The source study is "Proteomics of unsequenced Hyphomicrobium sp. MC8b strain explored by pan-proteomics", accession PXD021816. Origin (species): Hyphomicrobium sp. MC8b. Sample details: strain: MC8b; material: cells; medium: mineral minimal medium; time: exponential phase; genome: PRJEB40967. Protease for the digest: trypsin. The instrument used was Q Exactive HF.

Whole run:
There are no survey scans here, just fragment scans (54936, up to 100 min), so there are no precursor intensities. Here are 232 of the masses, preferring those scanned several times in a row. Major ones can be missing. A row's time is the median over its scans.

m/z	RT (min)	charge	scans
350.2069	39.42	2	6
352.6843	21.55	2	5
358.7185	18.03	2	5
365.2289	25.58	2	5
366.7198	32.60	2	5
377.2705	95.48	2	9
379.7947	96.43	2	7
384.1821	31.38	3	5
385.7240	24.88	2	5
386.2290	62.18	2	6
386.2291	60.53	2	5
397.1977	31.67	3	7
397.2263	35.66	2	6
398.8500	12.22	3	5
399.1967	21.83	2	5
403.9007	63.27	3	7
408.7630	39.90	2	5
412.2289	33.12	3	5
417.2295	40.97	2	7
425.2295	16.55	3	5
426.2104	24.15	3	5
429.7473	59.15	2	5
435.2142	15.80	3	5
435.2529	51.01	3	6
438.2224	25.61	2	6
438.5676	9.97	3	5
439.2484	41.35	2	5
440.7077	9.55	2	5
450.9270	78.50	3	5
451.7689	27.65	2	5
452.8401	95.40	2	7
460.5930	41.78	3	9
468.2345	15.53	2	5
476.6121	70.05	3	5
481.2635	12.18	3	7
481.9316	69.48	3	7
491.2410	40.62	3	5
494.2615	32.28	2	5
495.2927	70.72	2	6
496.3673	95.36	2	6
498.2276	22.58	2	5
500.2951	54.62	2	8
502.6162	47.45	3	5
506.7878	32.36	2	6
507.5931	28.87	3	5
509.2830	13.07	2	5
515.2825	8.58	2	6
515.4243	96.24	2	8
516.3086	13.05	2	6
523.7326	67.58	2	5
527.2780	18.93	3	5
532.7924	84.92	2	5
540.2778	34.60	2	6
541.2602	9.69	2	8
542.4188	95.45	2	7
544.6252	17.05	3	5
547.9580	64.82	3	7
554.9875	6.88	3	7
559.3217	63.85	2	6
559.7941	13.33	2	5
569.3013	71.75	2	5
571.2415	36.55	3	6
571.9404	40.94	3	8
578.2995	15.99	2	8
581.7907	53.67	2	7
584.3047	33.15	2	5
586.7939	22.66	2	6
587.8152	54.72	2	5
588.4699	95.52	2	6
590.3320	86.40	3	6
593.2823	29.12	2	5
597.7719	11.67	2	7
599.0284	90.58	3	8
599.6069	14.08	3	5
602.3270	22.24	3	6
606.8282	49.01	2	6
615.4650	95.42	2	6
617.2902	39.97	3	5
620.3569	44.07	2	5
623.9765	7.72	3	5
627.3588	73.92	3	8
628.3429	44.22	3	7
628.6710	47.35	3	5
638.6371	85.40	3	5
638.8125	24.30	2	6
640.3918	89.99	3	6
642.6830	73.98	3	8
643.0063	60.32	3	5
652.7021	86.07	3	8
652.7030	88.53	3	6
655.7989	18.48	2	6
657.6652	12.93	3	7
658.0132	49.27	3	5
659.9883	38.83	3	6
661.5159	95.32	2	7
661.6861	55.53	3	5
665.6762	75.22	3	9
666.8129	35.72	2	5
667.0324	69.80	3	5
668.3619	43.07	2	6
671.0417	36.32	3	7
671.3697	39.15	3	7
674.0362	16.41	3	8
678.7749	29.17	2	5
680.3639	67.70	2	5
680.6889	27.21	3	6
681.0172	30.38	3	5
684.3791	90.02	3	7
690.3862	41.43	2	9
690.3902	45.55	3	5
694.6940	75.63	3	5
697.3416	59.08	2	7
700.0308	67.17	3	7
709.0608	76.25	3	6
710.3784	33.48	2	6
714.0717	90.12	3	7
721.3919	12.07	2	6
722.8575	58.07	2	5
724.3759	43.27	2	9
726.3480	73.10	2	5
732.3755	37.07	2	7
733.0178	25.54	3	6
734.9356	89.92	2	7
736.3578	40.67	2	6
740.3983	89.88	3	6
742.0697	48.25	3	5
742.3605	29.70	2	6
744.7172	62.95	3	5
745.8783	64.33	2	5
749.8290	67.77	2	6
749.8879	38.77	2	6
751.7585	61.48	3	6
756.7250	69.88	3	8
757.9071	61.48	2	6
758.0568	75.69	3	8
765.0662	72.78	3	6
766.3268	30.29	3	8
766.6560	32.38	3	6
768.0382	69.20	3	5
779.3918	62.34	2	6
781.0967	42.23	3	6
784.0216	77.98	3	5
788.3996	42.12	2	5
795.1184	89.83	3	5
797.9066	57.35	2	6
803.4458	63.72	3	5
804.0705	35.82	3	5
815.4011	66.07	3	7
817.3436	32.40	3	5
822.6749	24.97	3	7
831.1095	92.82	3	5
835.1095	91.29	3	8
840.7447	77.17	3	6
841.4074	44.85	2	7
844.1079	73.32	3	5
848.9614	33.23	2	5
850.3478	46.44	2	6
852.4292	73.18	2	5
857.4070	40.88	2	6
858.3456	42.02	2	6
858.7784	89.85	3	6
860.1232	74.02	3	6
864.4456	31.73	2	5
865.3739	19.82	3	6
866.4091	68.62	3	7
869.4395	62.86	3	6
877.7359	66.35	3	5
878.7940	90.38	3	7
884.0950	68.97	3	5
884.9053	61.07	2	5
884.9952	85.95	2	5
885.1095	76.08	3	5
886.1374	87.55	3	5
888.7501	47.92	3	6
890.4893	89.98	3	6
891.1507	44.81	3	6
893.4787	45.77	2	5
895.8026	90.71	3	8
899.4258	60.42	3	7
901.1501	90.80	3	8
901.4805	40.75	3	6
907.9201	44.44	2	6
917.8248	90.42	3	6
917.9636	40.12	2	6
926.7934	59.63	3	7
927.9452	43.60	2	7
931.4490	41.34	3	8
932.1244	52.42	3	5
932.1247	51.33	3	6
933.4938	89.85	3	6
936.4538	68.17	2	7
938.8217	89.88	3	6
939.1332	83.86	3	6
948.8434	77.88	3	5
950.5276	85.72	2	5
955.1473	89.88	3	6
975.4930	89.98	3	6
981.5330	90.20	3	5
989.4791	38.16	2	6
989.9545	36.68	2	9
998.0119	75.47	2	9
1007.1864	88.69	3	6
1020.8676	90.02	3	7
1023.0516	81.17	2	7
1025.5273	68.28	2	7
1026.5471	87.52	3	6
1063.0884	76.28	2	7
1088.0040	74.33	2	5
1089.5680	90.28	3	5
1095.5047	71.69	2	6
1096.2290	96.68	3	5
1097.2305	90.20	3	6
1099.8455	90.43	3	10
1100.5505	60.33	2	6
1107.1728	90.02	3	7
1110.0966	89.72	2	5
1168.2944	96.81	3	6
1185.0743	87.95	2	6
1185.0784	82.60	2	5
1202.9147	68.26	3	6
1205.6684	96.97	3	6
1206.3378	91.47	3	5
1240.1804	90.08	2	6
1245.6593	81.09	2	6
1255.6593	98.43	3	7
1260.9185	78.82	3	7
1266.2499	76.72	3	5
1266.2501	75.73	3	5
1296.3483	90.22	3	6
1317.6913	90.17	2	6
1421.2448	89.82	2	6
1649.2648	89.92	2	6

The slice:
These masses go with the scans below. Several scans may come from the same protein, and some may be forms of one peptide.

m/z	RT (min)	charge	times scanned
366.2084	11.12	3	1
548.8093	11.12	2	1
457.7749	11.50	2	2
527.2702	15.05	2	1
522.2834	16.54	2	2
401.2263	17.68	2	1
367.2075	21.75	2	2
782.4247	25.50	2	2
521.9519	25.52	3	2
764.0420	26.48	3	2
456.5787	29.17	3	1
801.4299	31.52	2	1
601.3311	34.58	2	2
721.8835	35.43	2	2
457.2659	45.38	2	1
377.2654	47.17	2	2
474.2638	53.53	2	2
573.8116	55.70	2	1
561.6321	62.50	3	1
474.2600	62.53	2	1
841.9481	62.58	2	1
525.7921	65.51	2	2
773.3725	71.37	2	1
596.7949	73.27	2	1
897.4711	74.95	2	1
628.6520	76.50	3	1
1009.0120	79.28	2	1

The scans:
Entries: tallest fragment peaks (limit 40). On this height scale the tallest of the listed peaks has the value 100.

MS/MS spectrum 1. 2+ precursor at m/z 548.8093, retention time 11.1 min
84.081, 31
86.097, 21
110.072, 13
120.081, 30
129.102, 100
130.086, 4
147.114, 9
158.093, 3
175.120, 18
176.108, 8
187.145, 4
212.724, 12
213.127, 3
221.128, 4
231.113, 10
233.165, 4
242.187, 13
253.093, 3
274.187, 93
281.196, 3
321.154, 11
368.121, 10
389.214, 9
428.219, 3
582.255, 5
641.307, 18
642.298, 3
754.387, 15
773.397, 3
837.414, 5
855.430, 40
Identified fragments: 274.187 = y2+; 855.430 = y7+; 84.081 = immonium K-NH3; 86.097 = immonium L/I; 175.120 = y1+; 641.307 = y5+; 754.387 = y6+; 110.072 = immonium H; 242.187 = b2+; 321.154 = y5++; 368.121 = internal-HDD; 389.214 = y3+; 837.414 = y7-H2O+; 158.093 = y1-NH3+; 428.219 = y7++; 253.093 = internal-HD
Suggested sequence: LKTLHDDVR (very strong, 99%)
From: Uncharacterized protein (SAMN04488557_0741, A0A1I7MY55, Hyphomicrobium facile)

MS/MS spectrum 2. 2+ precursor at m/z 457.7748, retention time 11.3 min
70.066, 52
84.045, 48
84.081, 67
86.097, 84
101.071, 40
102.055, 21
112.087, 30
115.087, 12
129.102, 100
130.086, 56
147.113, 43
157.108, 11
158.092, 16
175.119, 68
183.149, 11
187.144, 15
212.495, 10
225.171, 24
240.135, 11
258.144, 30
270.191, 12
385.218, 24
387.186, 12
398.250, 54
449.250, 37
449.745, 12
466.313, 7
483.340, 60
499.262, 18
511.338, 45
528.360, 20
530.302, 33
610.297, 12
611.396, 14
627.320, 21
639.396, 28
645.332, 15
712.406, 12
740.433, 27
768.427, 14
Identified fragments: 129.102 = y1-H2O+; 86.097 = immonium L/I; 84.081 = immonium K-NH3; 483.340 = a4+; 130.086 = y1-NH3+; 398.250 = b3+; 84.045 = immonium E-H2O; 511.338 = b4+; 147.113 = y1+; 101.071 = immonium Q; 112.087 = immonium R-NH3; 258.144 = y2-H2O+; 639.396 = b5+; 740.433 = y6-H2O+; 102.055 = immonium E; 611.396 = a5+; 768.427 = b6+; 387.186 = y3-NH3+; 270.191 = b2+
Suggested sequence: RLQIQEK (strong, 95%)
From: GTP cyclohydrolase 1 (folE, A0A1I7MVL9, Hyphomicrobium facile)
Probable co-eluting peptide: RIDNQLR (2+, m/z 457.76): 175.119 = y1+; 385.218 = b3+; 499.262 = b4+; 530.302 = y4+; 627.320 = b5+; 645.332 = y5+

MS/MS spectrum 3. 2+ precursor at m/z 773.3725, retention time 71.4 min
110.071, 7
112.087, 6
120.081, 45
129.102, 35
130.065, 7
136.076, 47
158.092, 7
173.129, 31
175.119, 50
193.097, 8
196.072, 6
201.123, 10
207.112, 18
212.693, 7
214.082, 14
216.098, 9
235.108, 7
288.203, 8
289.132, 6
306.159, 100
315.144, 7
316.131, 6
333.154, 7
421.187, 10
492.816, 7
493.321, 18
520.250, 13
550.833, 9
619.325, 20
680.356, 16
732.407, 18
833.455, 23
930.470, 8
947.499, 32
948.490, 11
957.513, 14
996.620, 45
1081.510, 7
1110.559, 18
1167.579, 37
Identified fragments: 306.159 = y2+; 175.119 = y1+; 136.076 = immonium Y; 120.081 = immonium F; 1167.579 = y10+; 947.499 = y8+; 833.455 = y7+; 619.325 = y5+; 732.407 = y6+; 1110.559 = y9+; 207.112 = internal-SF-CO; 214.082 = b3-H2O+; 520.250 = y4+; 421.187 = y3+; 216.098 = internal-NT; 930.470 = y8-NH3+; 235.108 = internal-SF; 158.092 = y1-NH3+; 289.132 = y2-NH3+; 112.087 = immonium R-NH3
Suggested sequence: GSSFGYNTLVVDMR (very strong, 99%)
From: 2-dehydro-3-deoxyphosphooctonate aldolase (kdsA, A0A1I7NWA8, Hyphomicrobium facile)

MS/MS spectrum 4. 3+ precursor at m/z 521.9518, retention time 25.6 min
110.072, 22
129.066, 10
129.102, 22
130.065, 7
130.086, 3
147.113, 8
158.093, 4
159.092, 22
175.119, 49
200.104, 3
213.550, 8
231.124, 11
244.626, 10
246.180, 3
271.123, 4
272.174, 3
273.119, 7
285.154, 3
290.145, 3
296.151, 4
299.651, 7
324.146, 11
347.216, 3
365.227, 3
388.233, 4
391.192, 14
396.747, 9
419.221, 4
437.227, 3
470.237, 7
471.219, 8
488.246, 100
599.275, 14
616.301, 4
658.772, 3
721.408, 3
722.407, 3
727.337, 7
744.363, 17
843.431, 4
Identified fragments: 488.246 = y4+; 175.119 = y1+; 110.072 = immonium H; 159.092 = immonium W; 744.363 = y7+; 599.275 = y5-NH3+; 391.192 = y3+; 324.146 = internal-HW; 129.066 = internal-GA; 244.626 = y4++; 471.219 = y4-NH3+; 299.651 = y5-H2O++; 470.237 = y4-H2O+; 727.337 = y7-NH3+; 273.119 = y2-NH3+; 616.301 = y5+; 296.151 = internal-HW-CO; 843.431 = y8+; 158.093 = y1-NH3+; 347.216 = b3-H2O+; 721.408 = b6+; 290.145 = y2+; 437.227 = internal-HWL; 285.154 = internal-GVGA; 365.227 = b3+; 200.104 = internal-AQ
Suggested sequence: VKHWLGVGAQPTDR (very strong, 98%)
From: Small ribosomal subunit protein bS16 (rpsP, N0BGU0, Hyphomicrobium denitrificans)

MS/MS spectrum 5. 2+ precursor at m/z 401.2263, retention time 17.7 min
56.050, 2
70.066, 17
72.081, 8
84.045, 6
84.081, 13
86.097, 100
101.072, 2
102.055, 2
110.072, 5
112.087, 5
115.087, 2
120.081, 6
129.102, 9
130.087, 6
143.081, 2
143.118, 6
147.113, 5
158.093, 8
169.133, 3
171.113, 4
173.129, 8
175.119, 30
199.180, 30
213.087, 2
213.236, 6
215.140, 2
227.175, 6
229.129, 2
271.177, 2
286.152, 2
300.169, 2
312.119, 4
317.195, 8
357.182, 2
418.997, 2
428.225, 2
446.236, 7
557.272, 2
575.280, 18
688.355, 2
Identified fragments: 86.097 = immonium L/I; 199.180 = a2+; 175.119 = y1+; 575.280 = y5+; 317.195 = y3+; 158.093 = y1-NH3+; 446.236 = y4+; 84.045 = immonium E-H2O; 227.175 = b2+; 112.087 = immonium R-NH3; 229.129 = y2-NH3+; 557.272 = y5-H2O+; 115.087 = internal-AA-CO; 102.055 = immonium E; 300.169 = y3-NH3+; 428.225 = y4-H2O+; 143.081 = internal-AA; 688.355 = y6+
Suggested sequence: LIEEAAR (moderate, 80%); ILEEAAR (very weak, 15%)
From: 1-acyl-sn-glycerol-3-phosphate acyltransferase (SAMN04488557_2749, A0A1I7NPZ8, Hyphomicrobium facile)

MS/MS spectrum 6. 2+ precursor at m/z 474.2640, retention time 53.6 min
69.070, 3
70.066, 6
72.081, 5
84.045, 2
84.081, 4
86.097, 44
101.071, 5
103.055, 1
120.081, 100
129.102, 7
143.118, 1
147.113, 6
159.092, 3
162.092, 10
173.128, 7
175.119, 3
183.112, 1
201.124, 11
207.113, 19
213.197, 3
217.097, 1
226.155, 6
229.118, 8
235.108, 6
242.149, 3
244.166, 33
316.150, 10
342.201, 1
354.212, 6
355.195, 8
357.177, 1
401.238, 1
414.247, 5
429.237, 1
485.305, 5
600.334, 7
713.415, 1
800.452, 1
Identified fragments: 120.081 = immonium F; 86.097 = immonium L/I; 244.166 = y2+; 207.113 = a2+; 201.124 = internal-SI; 316.150 = internal-SID; 229.118 = internal-ID; 355.195 = y3-NH3+; 173.128 = internal-SI-CO; 129.102 = y1-H2O+; 600.334 = y5+; 147.113 = y1+; 226.155 = y2-H2O+; 235.108 = b2+; 70.066 = immonium P; 354.212 = y3-H2O+; 485.305 = y4+; 101.071 = immonium Q; 84.081 = immonium K-NH3; 242.149 = internal-IQ; 84.045 = immonium Q-NH3; 800.452 = y7+; 357.177 = internal-DIQ; 342.201 = internal-IDI; 713.415 = y6+; 429.237 = internal-SIDI; 183.112 = internal-SI-H2O; 217.097 = b2-H2O+
Suggested sequence: FSIDIQPK (very strong, 99%)
From: Extracellular ligand-binding receptor (HYPDE_41128, N0B8E6, Hyphomicrobium denitrificans)

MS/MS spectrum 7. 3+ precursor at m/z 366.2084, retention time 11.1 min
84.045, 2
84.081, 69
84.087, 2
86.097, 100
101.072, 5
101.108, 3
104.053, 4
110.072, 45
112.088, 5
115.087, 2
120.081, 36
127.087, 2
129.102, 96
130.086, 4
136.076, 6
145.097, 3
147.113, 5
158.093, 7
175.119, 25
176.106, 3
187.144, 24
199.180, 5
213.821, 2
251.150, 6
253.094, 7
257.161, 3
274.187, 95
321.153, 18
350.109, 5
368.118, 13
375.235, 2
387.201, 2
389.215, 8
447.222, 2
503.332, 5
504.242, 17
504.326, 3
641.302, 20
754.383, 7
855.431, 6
Same neutral mass as scan 1, in a different charge state and at about the same time. Shared peaks include that scan's y1+, y2+, y3+, y5+, y5++, y6+ and y7+.
Identified fragments: 86.097 = immonium L/I; 274.187 = y2+; 84.081 = immonium K-NH3; 110.072 = immonium H; 175.119 = y1+; 641.302 = y5+; 321.153 = y5++; 504.242 = y4+; 368.118 = internal-HDD; 389.215 = y3+; 158.093 = y1-NH3+; 754.383 = y6+; 253.094 = internal-HD; 855.431 = y7+; 251.150 = internal-LH; 112.088 = immonium R-NH3; 101.108 = immonium K; 257.161 = y2-NH3+
Suggested sequence: LKTLHDDVR (very strong, 98%)
From: Uncharacterized protein (SAMN04488557_0741, A0A1I7MY55, Hyphomicrobium facile)

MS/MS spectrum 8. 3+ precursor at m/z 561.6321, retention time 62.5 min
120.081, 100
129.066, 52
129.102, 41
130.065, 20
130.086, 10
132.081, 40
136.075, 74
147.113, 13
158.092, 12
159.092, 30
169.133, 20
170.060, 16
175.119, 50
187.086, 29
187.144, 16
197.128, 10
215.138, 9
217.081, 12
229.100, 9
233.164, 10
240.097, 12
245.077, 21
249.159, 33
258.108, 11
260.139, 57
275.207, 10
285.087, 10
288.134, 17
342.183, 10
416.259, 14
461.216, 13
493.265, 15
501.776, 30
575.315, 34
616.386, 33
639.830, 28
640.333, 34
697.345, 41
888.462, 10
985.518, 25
Identified fragments: 120.081 = immonium F; 136.075 = immonium Y; 129.102 = y1-H2O+; 575.315 = y10++; 249.159 = a2+; 616.386 = y5+; 147.113 = y1+; 275.207 = y2+; 130.086 = y1-NH3+; 342.183 = internal-PML
Suggested sequence: YIEQIGTFDPMLKK (strong, 90%)
From: Small ribosomal subunit protein bS16 (rpsP, N0BGU0, Hyphomicrobium denitrificans)

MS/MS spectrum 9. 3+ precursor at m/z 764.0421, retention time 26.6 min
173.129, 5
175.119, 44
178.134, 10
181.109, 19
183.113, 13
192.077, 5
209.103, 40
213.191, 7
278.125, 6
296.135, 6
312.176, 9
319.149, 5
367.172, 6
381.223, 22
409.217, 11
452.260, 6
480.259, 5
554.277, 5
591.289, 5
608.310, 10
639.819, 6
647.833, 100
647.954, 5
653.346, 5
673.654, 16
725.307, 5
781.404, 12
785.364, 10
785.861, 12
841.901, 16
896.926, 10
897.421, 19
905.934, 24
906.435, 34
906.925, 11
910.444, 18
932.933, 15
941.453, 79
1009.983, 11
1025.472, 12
Identified fragments: 647.833 = y10++; 941.453 = y15++; 175.119 = y1+; 209.103 = internal-AH; 906.435 = y14++ iso1; 905.934 = y14++; 381.223 = a4+; 897.421 = y14-NH3++; 181.109 = internal-AH-CO; 910.444 = y7+; 841.901 = y13++; 673.654 = y16+++; 932.933 = y15-NH3++; 183.113 = b2-H2O+; 1025.472 = y8+; 785.861 = y12++ iso1; 409.217 = b4+; 1009.983 = y16++; 608.310 = b6+; 785.364 = y12++; 896.926 = y14-H2O++; 312.176 = y2+; 278.125 = internal-SAH-H2O; 296.135 = internal-SAH; 367.172 = internal-SAHA; 452.260 = a5+; 554.277 = y4+; 591.289 = y9++; 173.129 = a2+; 480.259 = b5+
Suggested sequence: LSAHAQIC(+57.02)DLRDDQIQNHR (very strong, 99%)
From: Uncharacterized protein (HYPDE_33608, N0B4E3, Hyphomicrobium denitrificans)

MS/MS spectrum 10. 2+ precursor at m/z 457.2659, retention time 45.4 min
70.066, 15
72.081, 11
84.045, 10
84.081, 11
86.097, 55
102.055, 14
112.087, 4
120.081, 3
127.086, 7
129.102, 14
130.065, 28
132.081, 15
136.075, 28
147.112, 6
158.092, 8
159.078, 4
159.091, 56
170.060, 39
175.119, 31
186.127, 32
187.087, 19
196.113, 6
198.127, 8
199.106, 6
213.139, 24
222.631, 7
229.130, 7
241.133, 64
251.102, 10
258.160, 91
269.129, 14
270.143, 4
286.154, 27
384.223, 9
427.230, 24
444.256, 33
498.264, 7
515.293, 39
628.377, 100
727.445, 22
Identified fragments: 628.377 = y6+; 258.160 = a2+; 159.091 = immonium W; 86.097 = immonium L/I; 515.293 = y5+; 444.256 = y4+; 175.119 = y1+; 286.154 = b2+; 427.230 = y4-NH3+; 727.445 = y7+; 70.066 = immonium P; 72.081 = immonium V; 158.092 = y1-NH3+; 498.264 = y5-NH3+; 229.130 = y2-NH3+; 222.631 = y4++; 199.106 = internal-PT; 112.087 = immonium R-NH3; 270.143 = internal-APT
Suggested sequence: WVIAPTAR (very strong, 99%)
From: Uroporphyrinogen decarboxylase (hemE, A0A1I7NSN7, Hyphomicrobium facile)

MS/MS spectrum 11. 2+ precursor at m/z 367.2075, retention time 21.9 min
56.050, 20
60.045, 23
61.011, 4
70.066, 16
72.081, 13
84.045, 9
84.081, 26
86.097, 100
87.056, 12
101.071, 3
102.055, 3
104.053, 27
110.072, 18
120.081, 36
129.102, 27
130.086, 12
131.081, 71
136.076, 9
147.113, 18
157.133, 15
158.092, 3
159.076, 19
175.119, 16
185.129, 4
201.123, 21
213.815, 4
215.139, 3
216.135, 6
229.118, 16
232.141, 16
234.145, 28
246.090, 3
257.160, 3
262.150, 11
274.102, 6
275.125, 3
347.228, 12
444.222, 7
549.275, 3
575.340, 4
Identified fragments: 86.097 = immonium L/I; 131.081 = a2+; 234.145 = y2+; 129.102 = y1-H2O+; 84.081 = immonium K-NH3; 60.045 = a1+; 201.123 = internal-LS; 159.076 = b2+; 147.113 = y1+; 229.118 = internal-DI; 347.228 = y3+; 130.086 = y1-NH3+; 216.135 = y2-H2O+; 274.102 = b3+; 575.340 = y5+
Suggested sequence: SADILSK (very strong, 98%)
From: Uncharacterized protein (SAMN04488557_0741, A0A1I7MY55, Hyphomicrobium facile)

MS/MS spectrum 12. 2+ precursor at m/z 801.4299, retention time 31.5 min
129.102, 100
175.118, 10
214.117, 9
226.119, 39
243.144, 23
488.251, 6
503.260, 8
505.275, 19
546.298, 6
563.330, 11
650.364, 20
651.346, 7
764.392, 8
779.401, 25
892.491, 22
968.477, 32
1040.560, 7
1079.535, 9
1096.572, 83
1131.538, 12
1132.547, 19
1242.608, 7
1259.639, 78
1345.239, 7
Identified fragments: no ion series assigned
Suggested sequence: no reliable match
Seems to contain ions of: VNKYGFIESPYRK (2+, m/z 800.93): 214.117 = b2+; 505.275 = b4+; 563.330 = y4+; 650.364 = y5+; 779.401 = y6+; 892.491 = y7+; 1096.572 = y9+; 1259.639 = y10+

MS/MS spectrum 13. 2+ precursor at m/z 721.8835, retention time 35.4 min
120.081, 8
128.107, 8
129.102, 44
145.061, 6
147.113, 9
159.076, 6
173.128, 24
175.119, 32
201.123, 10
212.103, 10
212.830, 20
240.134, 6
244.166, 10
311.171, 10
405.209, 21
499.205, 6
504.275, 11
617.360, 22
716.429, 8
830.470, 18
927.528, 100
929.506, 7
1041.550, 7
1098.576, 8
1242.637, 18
Identified fragments: 927.528 = y8+; 175.119 = y1+; 173.128 = a2+; 617.360 = y5+; 405.209 = y3+; 1242.637 = y12+; 830.470 = y7+; 504.275 = y4+; 201.123 = b2+; 311.171 = internal-PNV; 212.103 = internal-NP; 716.429 = y6+; 1098.576 = y10+; 1041.550 = y9+; 240.134 = b3-H2O+; 159.076 = internal-TG; 499.205 = b6-NH3+; 145.061 = internal-GS
Suggested sequence: VTGSGNPNVLVTER (very strong, 99%)
From: 2-dehydro-3-deoxyphosphooctonate aldolase (kdsA, A0A1I7NWA8, Hyphomicrobium facile)

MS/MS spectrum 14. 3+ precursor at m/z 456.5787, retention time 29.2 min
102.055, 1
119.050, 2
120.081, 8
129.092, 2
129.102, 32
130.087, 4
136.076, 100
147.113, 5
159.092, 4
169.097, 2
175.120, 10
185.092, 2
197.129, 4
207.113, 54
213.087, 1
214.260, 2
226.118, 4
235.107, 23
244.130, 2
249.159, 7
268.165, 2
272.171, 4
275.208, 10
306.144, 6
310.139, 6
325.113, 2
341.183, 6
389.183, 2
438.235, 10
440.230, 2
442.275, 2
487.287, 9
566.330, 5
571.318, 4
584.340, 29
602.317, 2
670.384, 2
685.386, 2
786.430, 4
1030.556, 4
Identified fragments: 136.076 = immonium Y; 207.113 = a2+; 129.102 = y1-H2O+; 584.340 = y5+; 235.107 = b2+; 275.208 = y2+; 438.235 = internal-PPDK; 487.287 = y4+; 310.139 = internal-PPD; 341.183 = internal-PDK; 306.144 = b3+; 566.330 = y5-H2O+; 147.113 = y1+; 130.087 = y1-NH3+; 786.430 = y7+; 685.386 = y6+; 185.092 = internal-PD-CO; 213.087 = internal-PD
Suggested sequence: AYAYITTPPDKK (very strong, 99%)
Probable co-eluting peptide: GSVVEGPIR (2+, m/z 457.26): 175.120 = y1+; 244.130 = b3+; 442.275 = y4+; 571.318 = y5+; 670.384 = y6+

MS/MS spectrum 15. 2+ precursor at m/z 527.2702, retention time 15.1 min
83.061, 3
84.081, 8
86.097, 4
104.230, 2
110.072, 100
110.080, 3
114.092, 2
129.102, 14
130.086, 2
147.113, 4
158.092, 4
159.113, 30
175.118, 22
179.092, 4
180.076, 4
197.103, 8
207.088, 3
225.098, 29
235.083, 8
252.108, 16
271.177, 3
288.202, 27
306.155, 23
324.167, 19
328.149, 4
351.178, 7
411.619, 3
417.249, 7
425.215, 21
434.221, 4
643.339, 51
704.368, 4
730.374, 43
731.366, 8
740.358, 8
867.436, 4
Identified fragments: 110.072 = immonium H; 643.339 = y5+; 730.374 = y6+; 159.113 = a2+; 225.098 = internal-HS; 288.202 = y2+; 306.155 = b3-H2O+; 175.118 = y1+; 425.215 = y7-H2O++; 324.167 = b3+; 197.103 = internal-HS-CO; 417.249 = y3+; 867.436 = y7+; 86.097 = immonium L/I; 434.221 = y7++; 158.092 = y1-NH3+; 271.177 = y2-NH3+; 207.088 = internal-HS-H2O
Suggested sequence: SVHSPEELR (very strong, 99%)
From: DNA-binding transcriptional regulator, AcrR family (SAMN04488557_0444, A0A1I7MVE8, Hyphomicrobium facile)

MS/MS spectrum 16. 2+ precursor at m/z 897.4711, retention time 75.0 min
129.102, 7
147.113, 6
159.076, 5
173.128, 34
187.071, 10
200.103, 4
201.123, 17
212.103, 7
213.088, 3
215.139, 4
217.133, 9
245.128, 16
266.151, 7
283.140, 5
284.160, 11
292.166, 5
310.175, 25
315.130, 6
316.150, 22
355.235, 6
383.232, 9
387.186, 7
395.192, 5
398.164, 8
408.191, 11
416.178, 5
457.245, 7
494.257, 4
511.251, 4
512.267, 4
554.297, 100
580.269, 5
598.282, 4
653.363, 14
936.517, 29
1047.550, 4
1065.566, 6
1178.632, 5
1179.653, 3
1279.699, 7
Identified fragments: 554.297 = y4+; 173.128 = a2+; 936.517 = y8+; 310.175 = y2+; 316.150 = b3+; 201.123 = b2+; 245.128 = internal-PF; 653.363 = y5+; 408.191 = internal-PFY; 284.160 = internal-PSV; 187.071 = internal-DA; 217.133 = internal-PF-CO; 1279.699 = y11+; 266.151 = internal-PSV-H2O; 457.245 = y3+; 387.186 = b4+; 129.102 = y1-H2O+; 1065.566 = y9+; 315.130 = internal-DAQ; 147.113 = y1+; 1178.632 = y10+; 159.076 = internal-DA-CO; 292.166 = y2-H2O+; 416.178 = internal-DAQT; 200.103 = internal-AQ; 215.139 = internal-TL; 1047.550 = y9-H2O+; 598.282 = b6-H2O+
Suggested sequence: TVDAQTLEPSVVPFYK (very strong, 99%)
From: Extracellular ligand-binding receptor (HYPDE_41128, N0B8E6, Hyphomicrobium denitrificans)

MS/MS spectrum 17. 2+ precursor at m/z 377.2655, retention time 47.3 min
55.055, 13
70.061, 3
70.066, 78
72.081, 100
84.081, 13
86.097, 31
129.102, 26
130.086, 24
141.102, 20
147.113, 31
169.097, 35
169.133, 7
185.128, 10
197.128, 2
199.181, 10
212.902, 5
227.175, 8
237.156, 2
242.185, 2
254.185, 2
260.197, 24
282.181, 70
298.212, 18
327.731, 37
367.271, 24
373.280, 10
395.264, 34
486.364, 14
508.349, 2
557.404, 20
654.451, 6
Identified fragments: 72.081 = immonium V; 70.066 = immonium P; 282.181 = internal-PLA; 327.731 = y6++; 395.264 = internal-PLAL; 147.113 = y1+; 86.097 = immonium L/I; 129.102 = y1-H2O+; 260.197 = y2+; 130.086 = y1-NH3+; 557.404 = y5+; 298.212 = internal-LAL; 84.081 = immonium K-NH3; 185.128 = internal-LA; 373.280 = y3+; 199.181 = internal-LL-CO; 227.175 = internal-LL; 169.133 = a2+; 654.451 = y6+; 242.185 = y2-H2O+; 197.128 = b2+; 508.349 = internal-PLALL
Suggested sequence: VPLALLK (moderate, 80%)

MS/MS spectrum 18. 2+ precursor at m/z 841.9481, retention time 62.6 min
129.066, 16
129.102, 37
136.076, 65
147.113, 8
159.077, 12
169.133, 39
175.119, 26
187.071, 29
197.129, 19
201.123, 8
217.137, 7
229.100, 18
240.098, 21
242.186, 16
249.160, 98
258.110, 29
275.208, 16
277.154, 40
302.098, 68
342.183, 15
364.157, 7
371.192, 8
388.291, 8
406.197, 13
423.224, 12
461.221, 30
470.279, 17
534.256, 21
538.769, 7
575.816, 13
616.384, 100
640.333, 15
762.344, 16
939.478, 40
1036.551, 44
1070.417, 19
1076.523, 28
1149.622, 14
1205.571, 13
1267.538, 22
Same neutral mass as scan 8, in a different charge state and at about the same time. The peaks in common include that scan's y1+, y2+ and y5+.
Identified fragments: 616.384 = y5+; 249.160 = a2+; 136.076 = immonium Y; 1036.551 = y9+; 277.154 = b2+; 129.102 = y1-H2O+; 258.110 = internal-EQ; 534.256 = b4+; 240.098 = internal-EQ-H2O; 229.100 = internal-PM; 470.279 = internal-PMLK; 242.186 = internal-LK; 275.208 = y2+; 342.183 = internal-PML; 1149.622 = y10+; 406.197 = b3+; 159.077 = internal-GT; 388.291 = y3+; 371.192 = internal-IEQ; 147.113 = y1+
Suggested sequence: YIEQIGTFDPMLKK (very strong, 99%)
From: Small ribosomal subunit protein bS16 (rpsP, N0BGU0, Hyphomicrobium denitrificans)

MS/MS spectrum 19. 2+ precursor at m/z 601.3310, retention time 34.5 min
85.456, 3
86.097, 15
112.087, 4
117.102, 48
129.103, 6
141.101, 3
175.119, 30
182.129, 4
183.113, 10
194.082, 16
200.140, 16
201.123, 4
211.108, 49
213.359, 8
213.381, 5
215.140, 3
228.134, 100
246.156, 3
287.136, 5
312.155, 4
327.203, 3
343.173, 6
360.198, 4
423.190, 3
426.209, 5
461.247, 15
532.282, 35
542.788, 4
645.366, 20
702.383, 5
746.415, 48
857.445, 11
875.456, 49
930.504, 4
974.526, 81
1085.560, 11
Identified fragments: 228.134 = b2+; 974.526 = y9+; 875.456 = y8+; 211.108 = b2-NH3+; 746.415 = y7+; 532.282 = y5+; 175.119 = y1+; 645.366 = y6+; 200.140 = a2+; 86.097 = immonium L/I; 461.247 = y4+; 857.445 = y8-H2O+; 1085.560 = y10-NH3+; 343.173 = y3-NH3+; 287.136 = internal-ATN; 112.087 = immonium R-NH3; 360.198 = y3+; 542.788 = y10-H2O++; 246.156 = y2+; 215.140 = internal-TL; 327.203 = b3+
Suggested sequence: VQVETLATNAR (very strong, 99%)

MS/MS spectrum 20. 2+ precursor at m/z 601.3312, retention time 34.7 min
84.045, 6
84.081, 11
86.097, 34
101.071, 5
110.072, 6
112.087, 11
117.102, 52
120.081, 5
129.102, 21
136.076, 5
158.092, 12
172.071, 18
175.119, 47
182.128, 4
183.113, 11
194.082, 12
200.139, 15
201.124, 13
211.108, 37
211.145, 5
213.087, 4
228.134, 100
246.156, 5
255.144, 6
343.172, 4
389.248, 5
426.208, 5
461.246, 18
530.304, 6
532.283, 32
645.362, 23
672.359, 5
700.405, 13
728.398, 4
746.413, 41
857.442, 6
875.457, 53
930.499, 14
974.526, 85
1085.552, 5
Same precursor as scan 19 and at about the same time. The peaks in common include scan 19's y1+, y2+, y4+, y5+, y6+, y7+, y8+ and y9+.
Identified fragments: 228.134 = b2+; 974.526 = y9+; 875.457 = y8+; 175.119 = y1+; 746.413 = y7+; 211.108 = b2-NH3+; 86.097 = immonium L/I; 532.283 = y5+; 645.362 = y6+; 461.246 = y4+; 200.139 = a2+; 158.092 = y1-NH3+; 112.087 = immonium R-NH3; 84.045 = immonium E-H2O; 857.442 = y8-H2O+; 1085.552 = y10-NH3+; 246.156 = y2+; 101.071 = immonium Q; 343.172 = y3-NH3+; 728.398 = y7-H2O+
Suggested sequence: VQVETLATNAR (very strong, 99%)

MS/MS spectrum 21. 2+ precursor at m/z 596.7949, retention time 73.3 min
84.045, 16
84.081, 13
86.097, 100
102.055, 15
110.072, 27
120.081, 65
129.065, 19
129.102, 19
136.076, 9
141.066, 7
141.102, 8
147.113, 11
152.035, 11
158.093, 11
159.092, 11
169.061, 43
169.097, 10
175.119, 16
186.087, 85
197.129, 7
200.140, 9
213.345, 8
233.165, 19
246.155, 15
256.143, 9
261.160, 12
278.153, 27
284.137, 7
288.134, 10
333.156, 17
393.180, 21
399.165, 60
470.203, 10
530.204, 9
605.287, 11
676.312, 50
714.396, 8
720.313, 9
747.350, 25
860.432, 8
Identified fragments: 86.097 = immonium L/I; 186.087 = b2+; 120.081 = immonium F; 399.165 = internal-PWD; 676.312 = y5+; 169.061 = b2-NH3+; 278.153 = y2+; 747.350 = y6+; 393.180 = y3+; 233.165 = internal-FL-CO; 129.102 = y1-H2O+; 333.156 = b3+; 84.045 = immonium Q-NH3; 84.081 = immonium K-NH3; 261.160 = internal-FL; 147.113 = y1+; 159.092 = immonium W; 158.093 = a2+; 470.203 = internal-APWD; 169.097 = internal-AP; 256.143 = internal-PW-CO; 530.204 = internal-PWDM; 860.432 = y7+; 141.102 = internal-AP-CO; 284.137 = internal-PW
Suggested sequence: GQFLAPWDMK (very strong, 99%)
From: 2-dehydro-3-deoxyphosphooctonate aldolase (kdsA, A0A1I7NWA8, Hyphomicrobium facile)

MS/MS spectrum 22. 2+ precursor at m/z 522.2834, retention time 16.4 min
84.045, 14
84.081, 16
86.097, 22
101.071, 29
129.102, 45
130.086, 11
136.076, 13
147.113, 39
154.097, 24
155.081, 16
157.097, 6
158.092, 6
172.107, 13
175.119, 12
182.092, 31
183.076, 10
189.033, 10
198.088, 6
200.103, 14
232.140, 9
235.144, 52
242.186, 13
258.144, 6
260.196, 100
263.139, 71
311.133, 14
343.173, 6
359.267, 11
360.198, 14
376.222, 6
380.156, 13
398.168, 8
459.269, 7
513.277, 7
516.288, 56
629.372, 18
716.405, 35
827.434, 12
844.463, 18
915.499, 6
Identified fragments: 516.288 = y5+; 129.102 = internal-GV-CO; 716.405 = y7+; 182.092 = b2-H2O+; 101.071 = a1+; 86.097 = immonium L/I; 844.463 = y8+; 629.372 = y6+; 84.045 = immonium Q-NH3; 360.198 = y3+; 200.103 = b2+; 311.133 = b3-NH3+; 172.107 = a2+; 175.119 = y1+; 827.434 = y8-NH3+; 183.076 = b2-NH3+; 232.140 = y2+; 398.168 = b4-NH3+; 459.269 = y4+; 513.277 = prec-H2O++; 343.173 = y3-NH3+; 157.097 = internal-GV; 158.092 = y1-NH3+; 915.499 = y9+; 258.144 = internal-SLG
Suggested sequence: QAQSLGVQGR (very strong, 99%)

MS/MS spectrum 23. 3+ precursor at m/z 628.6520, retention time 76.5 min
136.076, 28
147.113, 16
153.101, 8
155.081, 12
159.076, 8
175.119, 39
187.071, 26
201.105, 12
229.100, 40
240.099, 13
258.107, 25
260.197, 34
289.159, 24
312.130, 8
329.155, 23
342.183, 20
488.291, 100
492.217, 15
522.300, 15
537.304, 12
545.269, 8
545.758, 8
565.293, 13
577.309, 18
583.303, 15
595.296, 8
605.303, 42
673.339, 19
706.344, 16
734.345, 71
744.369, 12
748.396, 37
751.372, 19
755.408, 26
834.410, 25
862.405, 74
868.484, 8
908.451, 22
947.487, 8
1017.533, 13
Identified fragments: 488.291 = y4+; 862.405 = b7+; 734.345 = b6+; 605.303 = b5+; 229.100 = internal-PM; 260.197 = y2+; 136.076 = immonium Y; 258.107 = internal-EQ; 834.410 = y7-NH3+; 329.155 = b3+; 908.451 = y8+; 342.183 = internal-PML; 577.309 = a5+; 147.113 = y1+; 492.217 = b4+; 240.099 = internal-EQ-H2O; 201.105 = internal-PM-CO; 312.130 = b3-NH3+; 159.076 = internal-GT
Suggested sequence: DGRYIEQIGTFDPMLK picked at isotope +1 (very strong, 99%)
From: Small ribosomal subunit protein bS16 (rpsP, N0BGU0, Hyphomicrobium denitrificans)

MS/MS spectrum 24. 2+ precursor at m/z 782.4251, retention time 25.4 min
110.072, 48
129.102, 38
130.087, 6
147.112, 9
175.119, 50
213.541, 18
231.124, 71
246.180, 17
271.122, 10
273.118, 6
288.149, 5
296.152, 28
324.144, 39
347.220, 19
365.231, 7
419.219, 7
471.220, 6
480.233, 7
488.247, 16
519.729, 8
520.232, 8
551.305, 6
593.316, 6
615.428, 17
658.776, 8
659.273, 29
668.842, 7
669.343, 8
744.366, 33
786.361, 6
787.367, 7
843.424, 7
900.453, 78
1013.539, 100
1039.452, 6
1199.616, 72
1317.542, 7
The same neutral mass as scan 4, at another charge and at about the same time. Shared peaks include scan 4's b3+, y1+, y4+, y7+ and y8+.
Identified fragments: 1013.539 = y10+; 900.453 = y9+; 1199.616 = y11+; 175.119 = y1+; 110.072 = immonium H; 324.144 = internal-HW; 744.366 = y7+; 296.152 = internal-HW-CO; 347.220 = b3-H2O+; 488.247 = y4+; 669.343 = y12++ iso1; 365.231 = b3+; 668.842 = y12++; 843.424 = y8+; 273.118 = y2-NH3+; 471.220 = y4-NH3+; 551.305 = b4+
Suggested sequence: VKHWLGVGAQPTDR (very strong, 99%)
From: Small ribosomal subunit protein bS16 (rpsP, N0BGU0, Hyphomicrobium denitrificans)

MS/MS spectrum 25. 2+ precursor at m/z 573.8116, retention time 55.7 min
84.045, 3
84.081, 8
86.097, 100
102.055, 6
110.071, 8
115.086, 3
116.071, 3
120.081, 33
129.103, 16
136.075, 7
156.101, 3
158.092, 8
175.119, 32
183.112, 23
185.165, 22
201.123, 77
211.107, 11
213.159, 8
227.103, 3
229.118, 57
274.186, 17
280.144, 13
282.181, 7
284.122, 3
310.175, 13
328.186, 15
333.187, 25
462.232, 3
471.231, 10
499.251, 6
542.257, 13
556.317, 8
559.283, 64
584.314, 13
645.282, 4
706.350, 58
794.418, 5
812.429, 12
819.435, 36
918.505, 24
Identified fragments: 86.097 = immonium L/I; 201.123 = a2+; 559.283 = y5+; 706.350 = y6+; 229.118 = b2+; 819.435 = y7+; 120.081 = immonium F; 175.119 = y1+; 333.187 = y3+; 918.505 = y8+; 185.165 = internal-VI-CO; 328.186 = b3+; 310.175 = b3-H2O+; 280.144 = y5++; 542.257 = y5-NH3+; 211.107 = b2-H2O+; 213.159 = internal-VI; 158.092 = y1-NH3+; 102.055 = a1+; 84.045 = immonium E-H2O; 462.232 = y4+; 227.103 = internal-PE; 284.122 = internal-PEG
Suggested sequence: EVVIFPEGTR (very strong, 99%)
From: 1-acyl-sn-glycerol-3-phosphate acyltransferase (SAMN04488557_2749, A0A1I7NPZ8, Hyphomicrobium facile)

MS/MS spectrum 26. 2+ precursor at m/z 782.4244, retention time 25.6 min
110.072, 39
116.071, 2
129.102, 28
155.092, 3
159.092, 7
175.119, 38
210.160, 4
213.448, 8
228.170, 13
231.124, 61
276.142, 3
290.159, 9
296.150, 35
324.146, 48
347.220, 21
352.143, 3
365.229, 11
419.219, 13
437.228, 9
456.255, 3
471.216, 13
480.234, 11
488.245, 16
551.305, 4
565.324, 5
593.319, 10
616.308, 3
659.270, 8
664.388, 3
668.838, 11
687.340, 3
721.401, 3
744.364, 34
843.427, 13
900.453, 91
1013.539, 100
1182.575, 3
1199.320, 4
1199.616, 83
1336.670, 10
The same neutral mass as scan 4, at another charge and at about the same time. Shared peaks include scan 4's b3+, b6+, y1+, y4+, y5+, y7+ and y8+.
Identified fragments: 1013.539 = y10+; 900.453 = y9+; 1199.616 = y11+; 324.146 = internal-HW; 110.072 = immonium H; 175.119 = y1+; 296.150 = internal-HW-CO; 744.364 = y7+; 347.220 = b3-H2O+; 488.245 = y4+; 843.427 = y8+; 228.170 = b2+; 471.216 = y4-NH3+; 365.229 = b3+; 668.838 = y12++; 1336.670 = y12+; 437.228 = internal-HWL; 159.092 = immonium W; 565.324 = internal-KHWL; 551.305 = b4+; 210.160 = b2-H2O+; 687.340 = y6+; 664.388 = b5+; 616.308 = y5+; 721.401 = b6+; 456.255 = internal-WLGV; 1182.575 = y11-NH3+
Suggested sequence: VKHWLGVGAQPTDR (very strong, 99%)
From: Small ribosomal subunit protein bS16 (rpsP, N0BGU0, Hyphomicrobium denitrificans)

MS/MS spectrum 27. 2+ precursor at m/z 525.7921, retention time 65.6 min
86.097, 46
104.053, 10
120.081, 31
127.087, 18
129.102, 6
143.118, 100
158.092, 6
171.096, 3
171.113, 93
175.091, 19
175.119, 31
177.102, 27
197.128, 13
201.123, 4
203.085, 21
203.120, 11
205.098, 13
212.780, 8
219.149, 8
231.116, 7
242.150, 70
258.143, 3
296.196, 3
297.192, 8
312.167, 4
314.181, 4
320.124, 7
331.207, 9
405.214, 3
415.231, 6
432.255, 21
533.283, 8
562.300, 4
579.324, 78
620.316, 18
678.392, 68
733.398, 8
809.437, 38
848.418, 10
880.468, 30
Identified fragments: 143.118 = a2+; 171.113 = b2+; 579.324 = y5+; 242.150 = b3+; 678.392 = y6+; 86.097 = immonium L/I; 809.437 = y7+; 175.119 = y1+; 120.081 = immonium F; 880.468 = y8+; 432.255 = y4+; 203.085 = internal-AM; 175.091 = internal-AM-CO; 203.120 = internal-MV-CO; 104.053 = immonium M; 331.207 = y3+; 231.116 = internal-MV; 415.231 = y4-NH3+; 158.092 = y1-NH3+; 314.181 = y3-NH3+; 562.300 = y5-NH3+; 405.214 = internal-VFTG; 258.143 = internal-TGV
Suggested sequence: GLAMVFTGVR (very strong, 99%)
From: Bifunctional purine biosynthesis protein PurH (purH, N0BII9, Hyphomicrobium denitrificans)

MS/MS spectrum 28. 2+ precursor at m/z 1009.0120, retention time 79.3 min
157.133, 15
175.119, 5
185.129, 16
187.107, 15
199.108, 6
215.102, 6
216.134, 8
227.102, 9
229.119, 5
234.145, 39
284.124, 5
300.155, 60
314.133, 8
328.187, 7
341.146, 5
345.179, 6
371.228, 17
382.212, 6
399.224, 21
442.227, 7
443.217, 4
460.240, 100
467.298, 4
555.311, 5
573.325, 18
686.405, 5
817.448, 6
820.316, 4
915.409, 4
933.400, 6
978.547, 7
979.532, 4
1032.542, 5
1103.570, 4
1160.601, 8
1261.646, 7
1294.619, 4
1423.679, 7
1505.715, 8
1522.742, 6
Identified fragments: 460.240 = y4+; 300.155 = b3+; 399.224 = b4+; 573.325 = y5+; 371.228 = a4+; 185.129 = b2+; 157.133 = a2+; 187.107 = y2-NH3+; 314.133 = internal-P(+15.99)E(+14.02)G; 1505.715 = y14+; 1160.601 = y11+; 442.227 = y4-H2O+; 328.187 = internal-IDV; 1261.646 = y12+; 215.102 = internal-DV; 817.448 = y7+; 1032.542 = y9+; 229.119 = internal-ID; 555.311 = y5-H2O+; 686.405 = y6+; 1103.570 = y10+; 443.217 = y4-NH3+
Suggested sequence: AIDVIDETGASQMLLP(+15.99)E(+14.02)GK (strong, 90%)

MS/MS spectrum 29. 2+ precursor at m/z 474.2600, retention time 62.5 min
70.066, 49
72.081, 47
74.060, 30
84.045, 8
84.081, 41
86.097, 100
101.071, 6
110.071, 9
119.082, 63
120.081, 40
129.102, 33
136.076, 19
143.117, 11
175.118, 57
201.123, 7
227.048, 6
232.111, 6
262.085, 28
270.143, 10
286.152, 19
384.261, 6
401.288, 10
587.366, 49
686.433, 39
Identified fragments: 86.097 = immonium L/I; 175.118 = y1+; 587.366 = y4+; 72.081 = immonium V; 686.433 = y5+; 74.060 = a1+; 262.085 = b2+; 286.152 = internal-VW; 401.288 = y3+; 384.261 = y3-NH3+
Suggested sequence: TC(+57.02)VWLLR (moderate, 80%)
From: 1-acyl-sn-glycerol-3-phosphate acyltransferase (SAMN04488557_2749, A0A1I7NPZ8, Hyphomicrobium facile), if the peptide is right

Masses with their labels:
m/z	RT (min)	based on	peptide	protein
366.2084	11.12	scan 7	LKTLHDDVR	Uncharacterized protein (A0A1I7MY55)
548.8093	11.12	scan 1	LKTLHDDVR	Uncharacterized protein (A0A1I7MY55)
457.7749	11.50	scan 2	RLQIQEK	folE
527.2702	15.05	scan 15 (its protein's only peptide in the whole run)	SVHSPEELR	DNA-binding transcriptional regulator, AcrR family (A0A1I7MVE8) (rests on one peptide)
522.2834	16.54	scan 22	QAQSLGVQGR	-
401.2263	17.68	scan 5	LIEEAAR (I or L uncertain)	1-acyl-sn-glycerol-3-phosphate acyltransferase (A0A1I7NPZ8)
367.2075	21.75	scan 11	SADILSK	Uncharacterized protein (A0A1I7MY55)
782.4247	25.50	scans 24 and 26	VKHWLGVGAQPTDR	rpsP
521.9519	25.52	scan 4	VKHWLGVGAQPTDR	rpsP
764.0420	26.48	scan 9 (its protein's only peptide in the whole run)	LSAHAQIC(+57.02)DLRDDQIQNHR	Uncharacterized protein (N0B4E3) (rests on one peptide)
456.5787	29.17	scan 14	AYAYITTPPDKK	-
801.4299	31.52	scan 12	unknown	-
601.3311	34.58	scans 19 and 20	VQVETLATNAR	-
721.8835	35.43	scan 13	VTGSGNPNVLVTER	kdsA
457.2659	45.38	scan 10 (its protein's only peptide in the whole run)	WVIAPTAR	hemE (rests on one peptide)
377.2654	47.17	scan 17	VPLALLK (uncertain)	-
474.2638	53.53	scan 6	FSIDIQPK	Extracellular ligand-binding receptor (N0B8E6)
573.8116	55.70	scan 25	EVVIFPEGTR	1-acyl-sn-glycerol-3-phosphate acyltransferase (A0A1I7NPZ8)
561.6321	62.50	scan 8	YIEQIGTFDPMLKK	rpsP
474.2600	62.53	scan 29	TC(+57.02)VWLLR (uncertain)	1-acyl-sn-glycerol-3-phosphate acyltransferase (A0A1I7NPZ8), if the peptide is right
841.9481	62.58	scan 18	YIEQIGTFDPMLKK	rpsP
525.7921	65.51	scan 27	GLAMVFTGVR	purH
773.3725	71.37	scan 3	GSSFGYNTLVVDMR	kdsA
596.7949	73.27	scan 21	GQFLAPWDMK	kdsA
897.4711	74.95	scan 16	TVDAQTLEPSVVPFYK	Extracellular ligand-binding receptor (N0B8E6)
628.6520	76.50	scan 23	DGRYIEQIGTFDPMLK picked at isotope +1	rpsP
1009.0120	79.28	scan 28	AIDVIDETGASQMLLP(+15.99)E(+14.02)GK	-

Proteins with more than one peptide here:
- Scans 1, 7 and 11: 2 peptides of Uncharacterized protein (SAMN04488557_0741, A0A1I7MY55, Hyphomicrobium facile). These scans cover residues 2-17 of its 247 residues.
- Scans 3, 13 and 21: 3 peptides of 2-dehydro-3-deoxyphosphooctonate aldolase (kdsA, A0A1I7NWA8, Hyphomicrobium facile). These scans cover residues 147-156 and 162-189 of its 288 residues.
- Scans 4, 8, 18, 23, 24 and 26: 3 peptides of Small ribosomal subunit protein bS16 (rpsP, N0BGU0, Hyphomicrobium denitrificans). These scans cover residues 30-46 and 59-72 of its 122 residues.
- Scans 5 and 25: 2 peptides of 1-acyl-sn-glycerol-3-phosphate acyltransferase (SAMN04488557_2749, A0A1I7NPZ8, Hyphomicrobium facile). These scans cover residues 155-164 and 243-249 of its 266 residues. Scan 29 may belong here too.
- Scans 6 and 16: 2 peptides of Extracellular ligand-binding receptor (HYPDE_41128, N0B8E6, Hyphomicrobium denitrificans). These scans cover residues 571-578 and 619-634 of its 767 residues.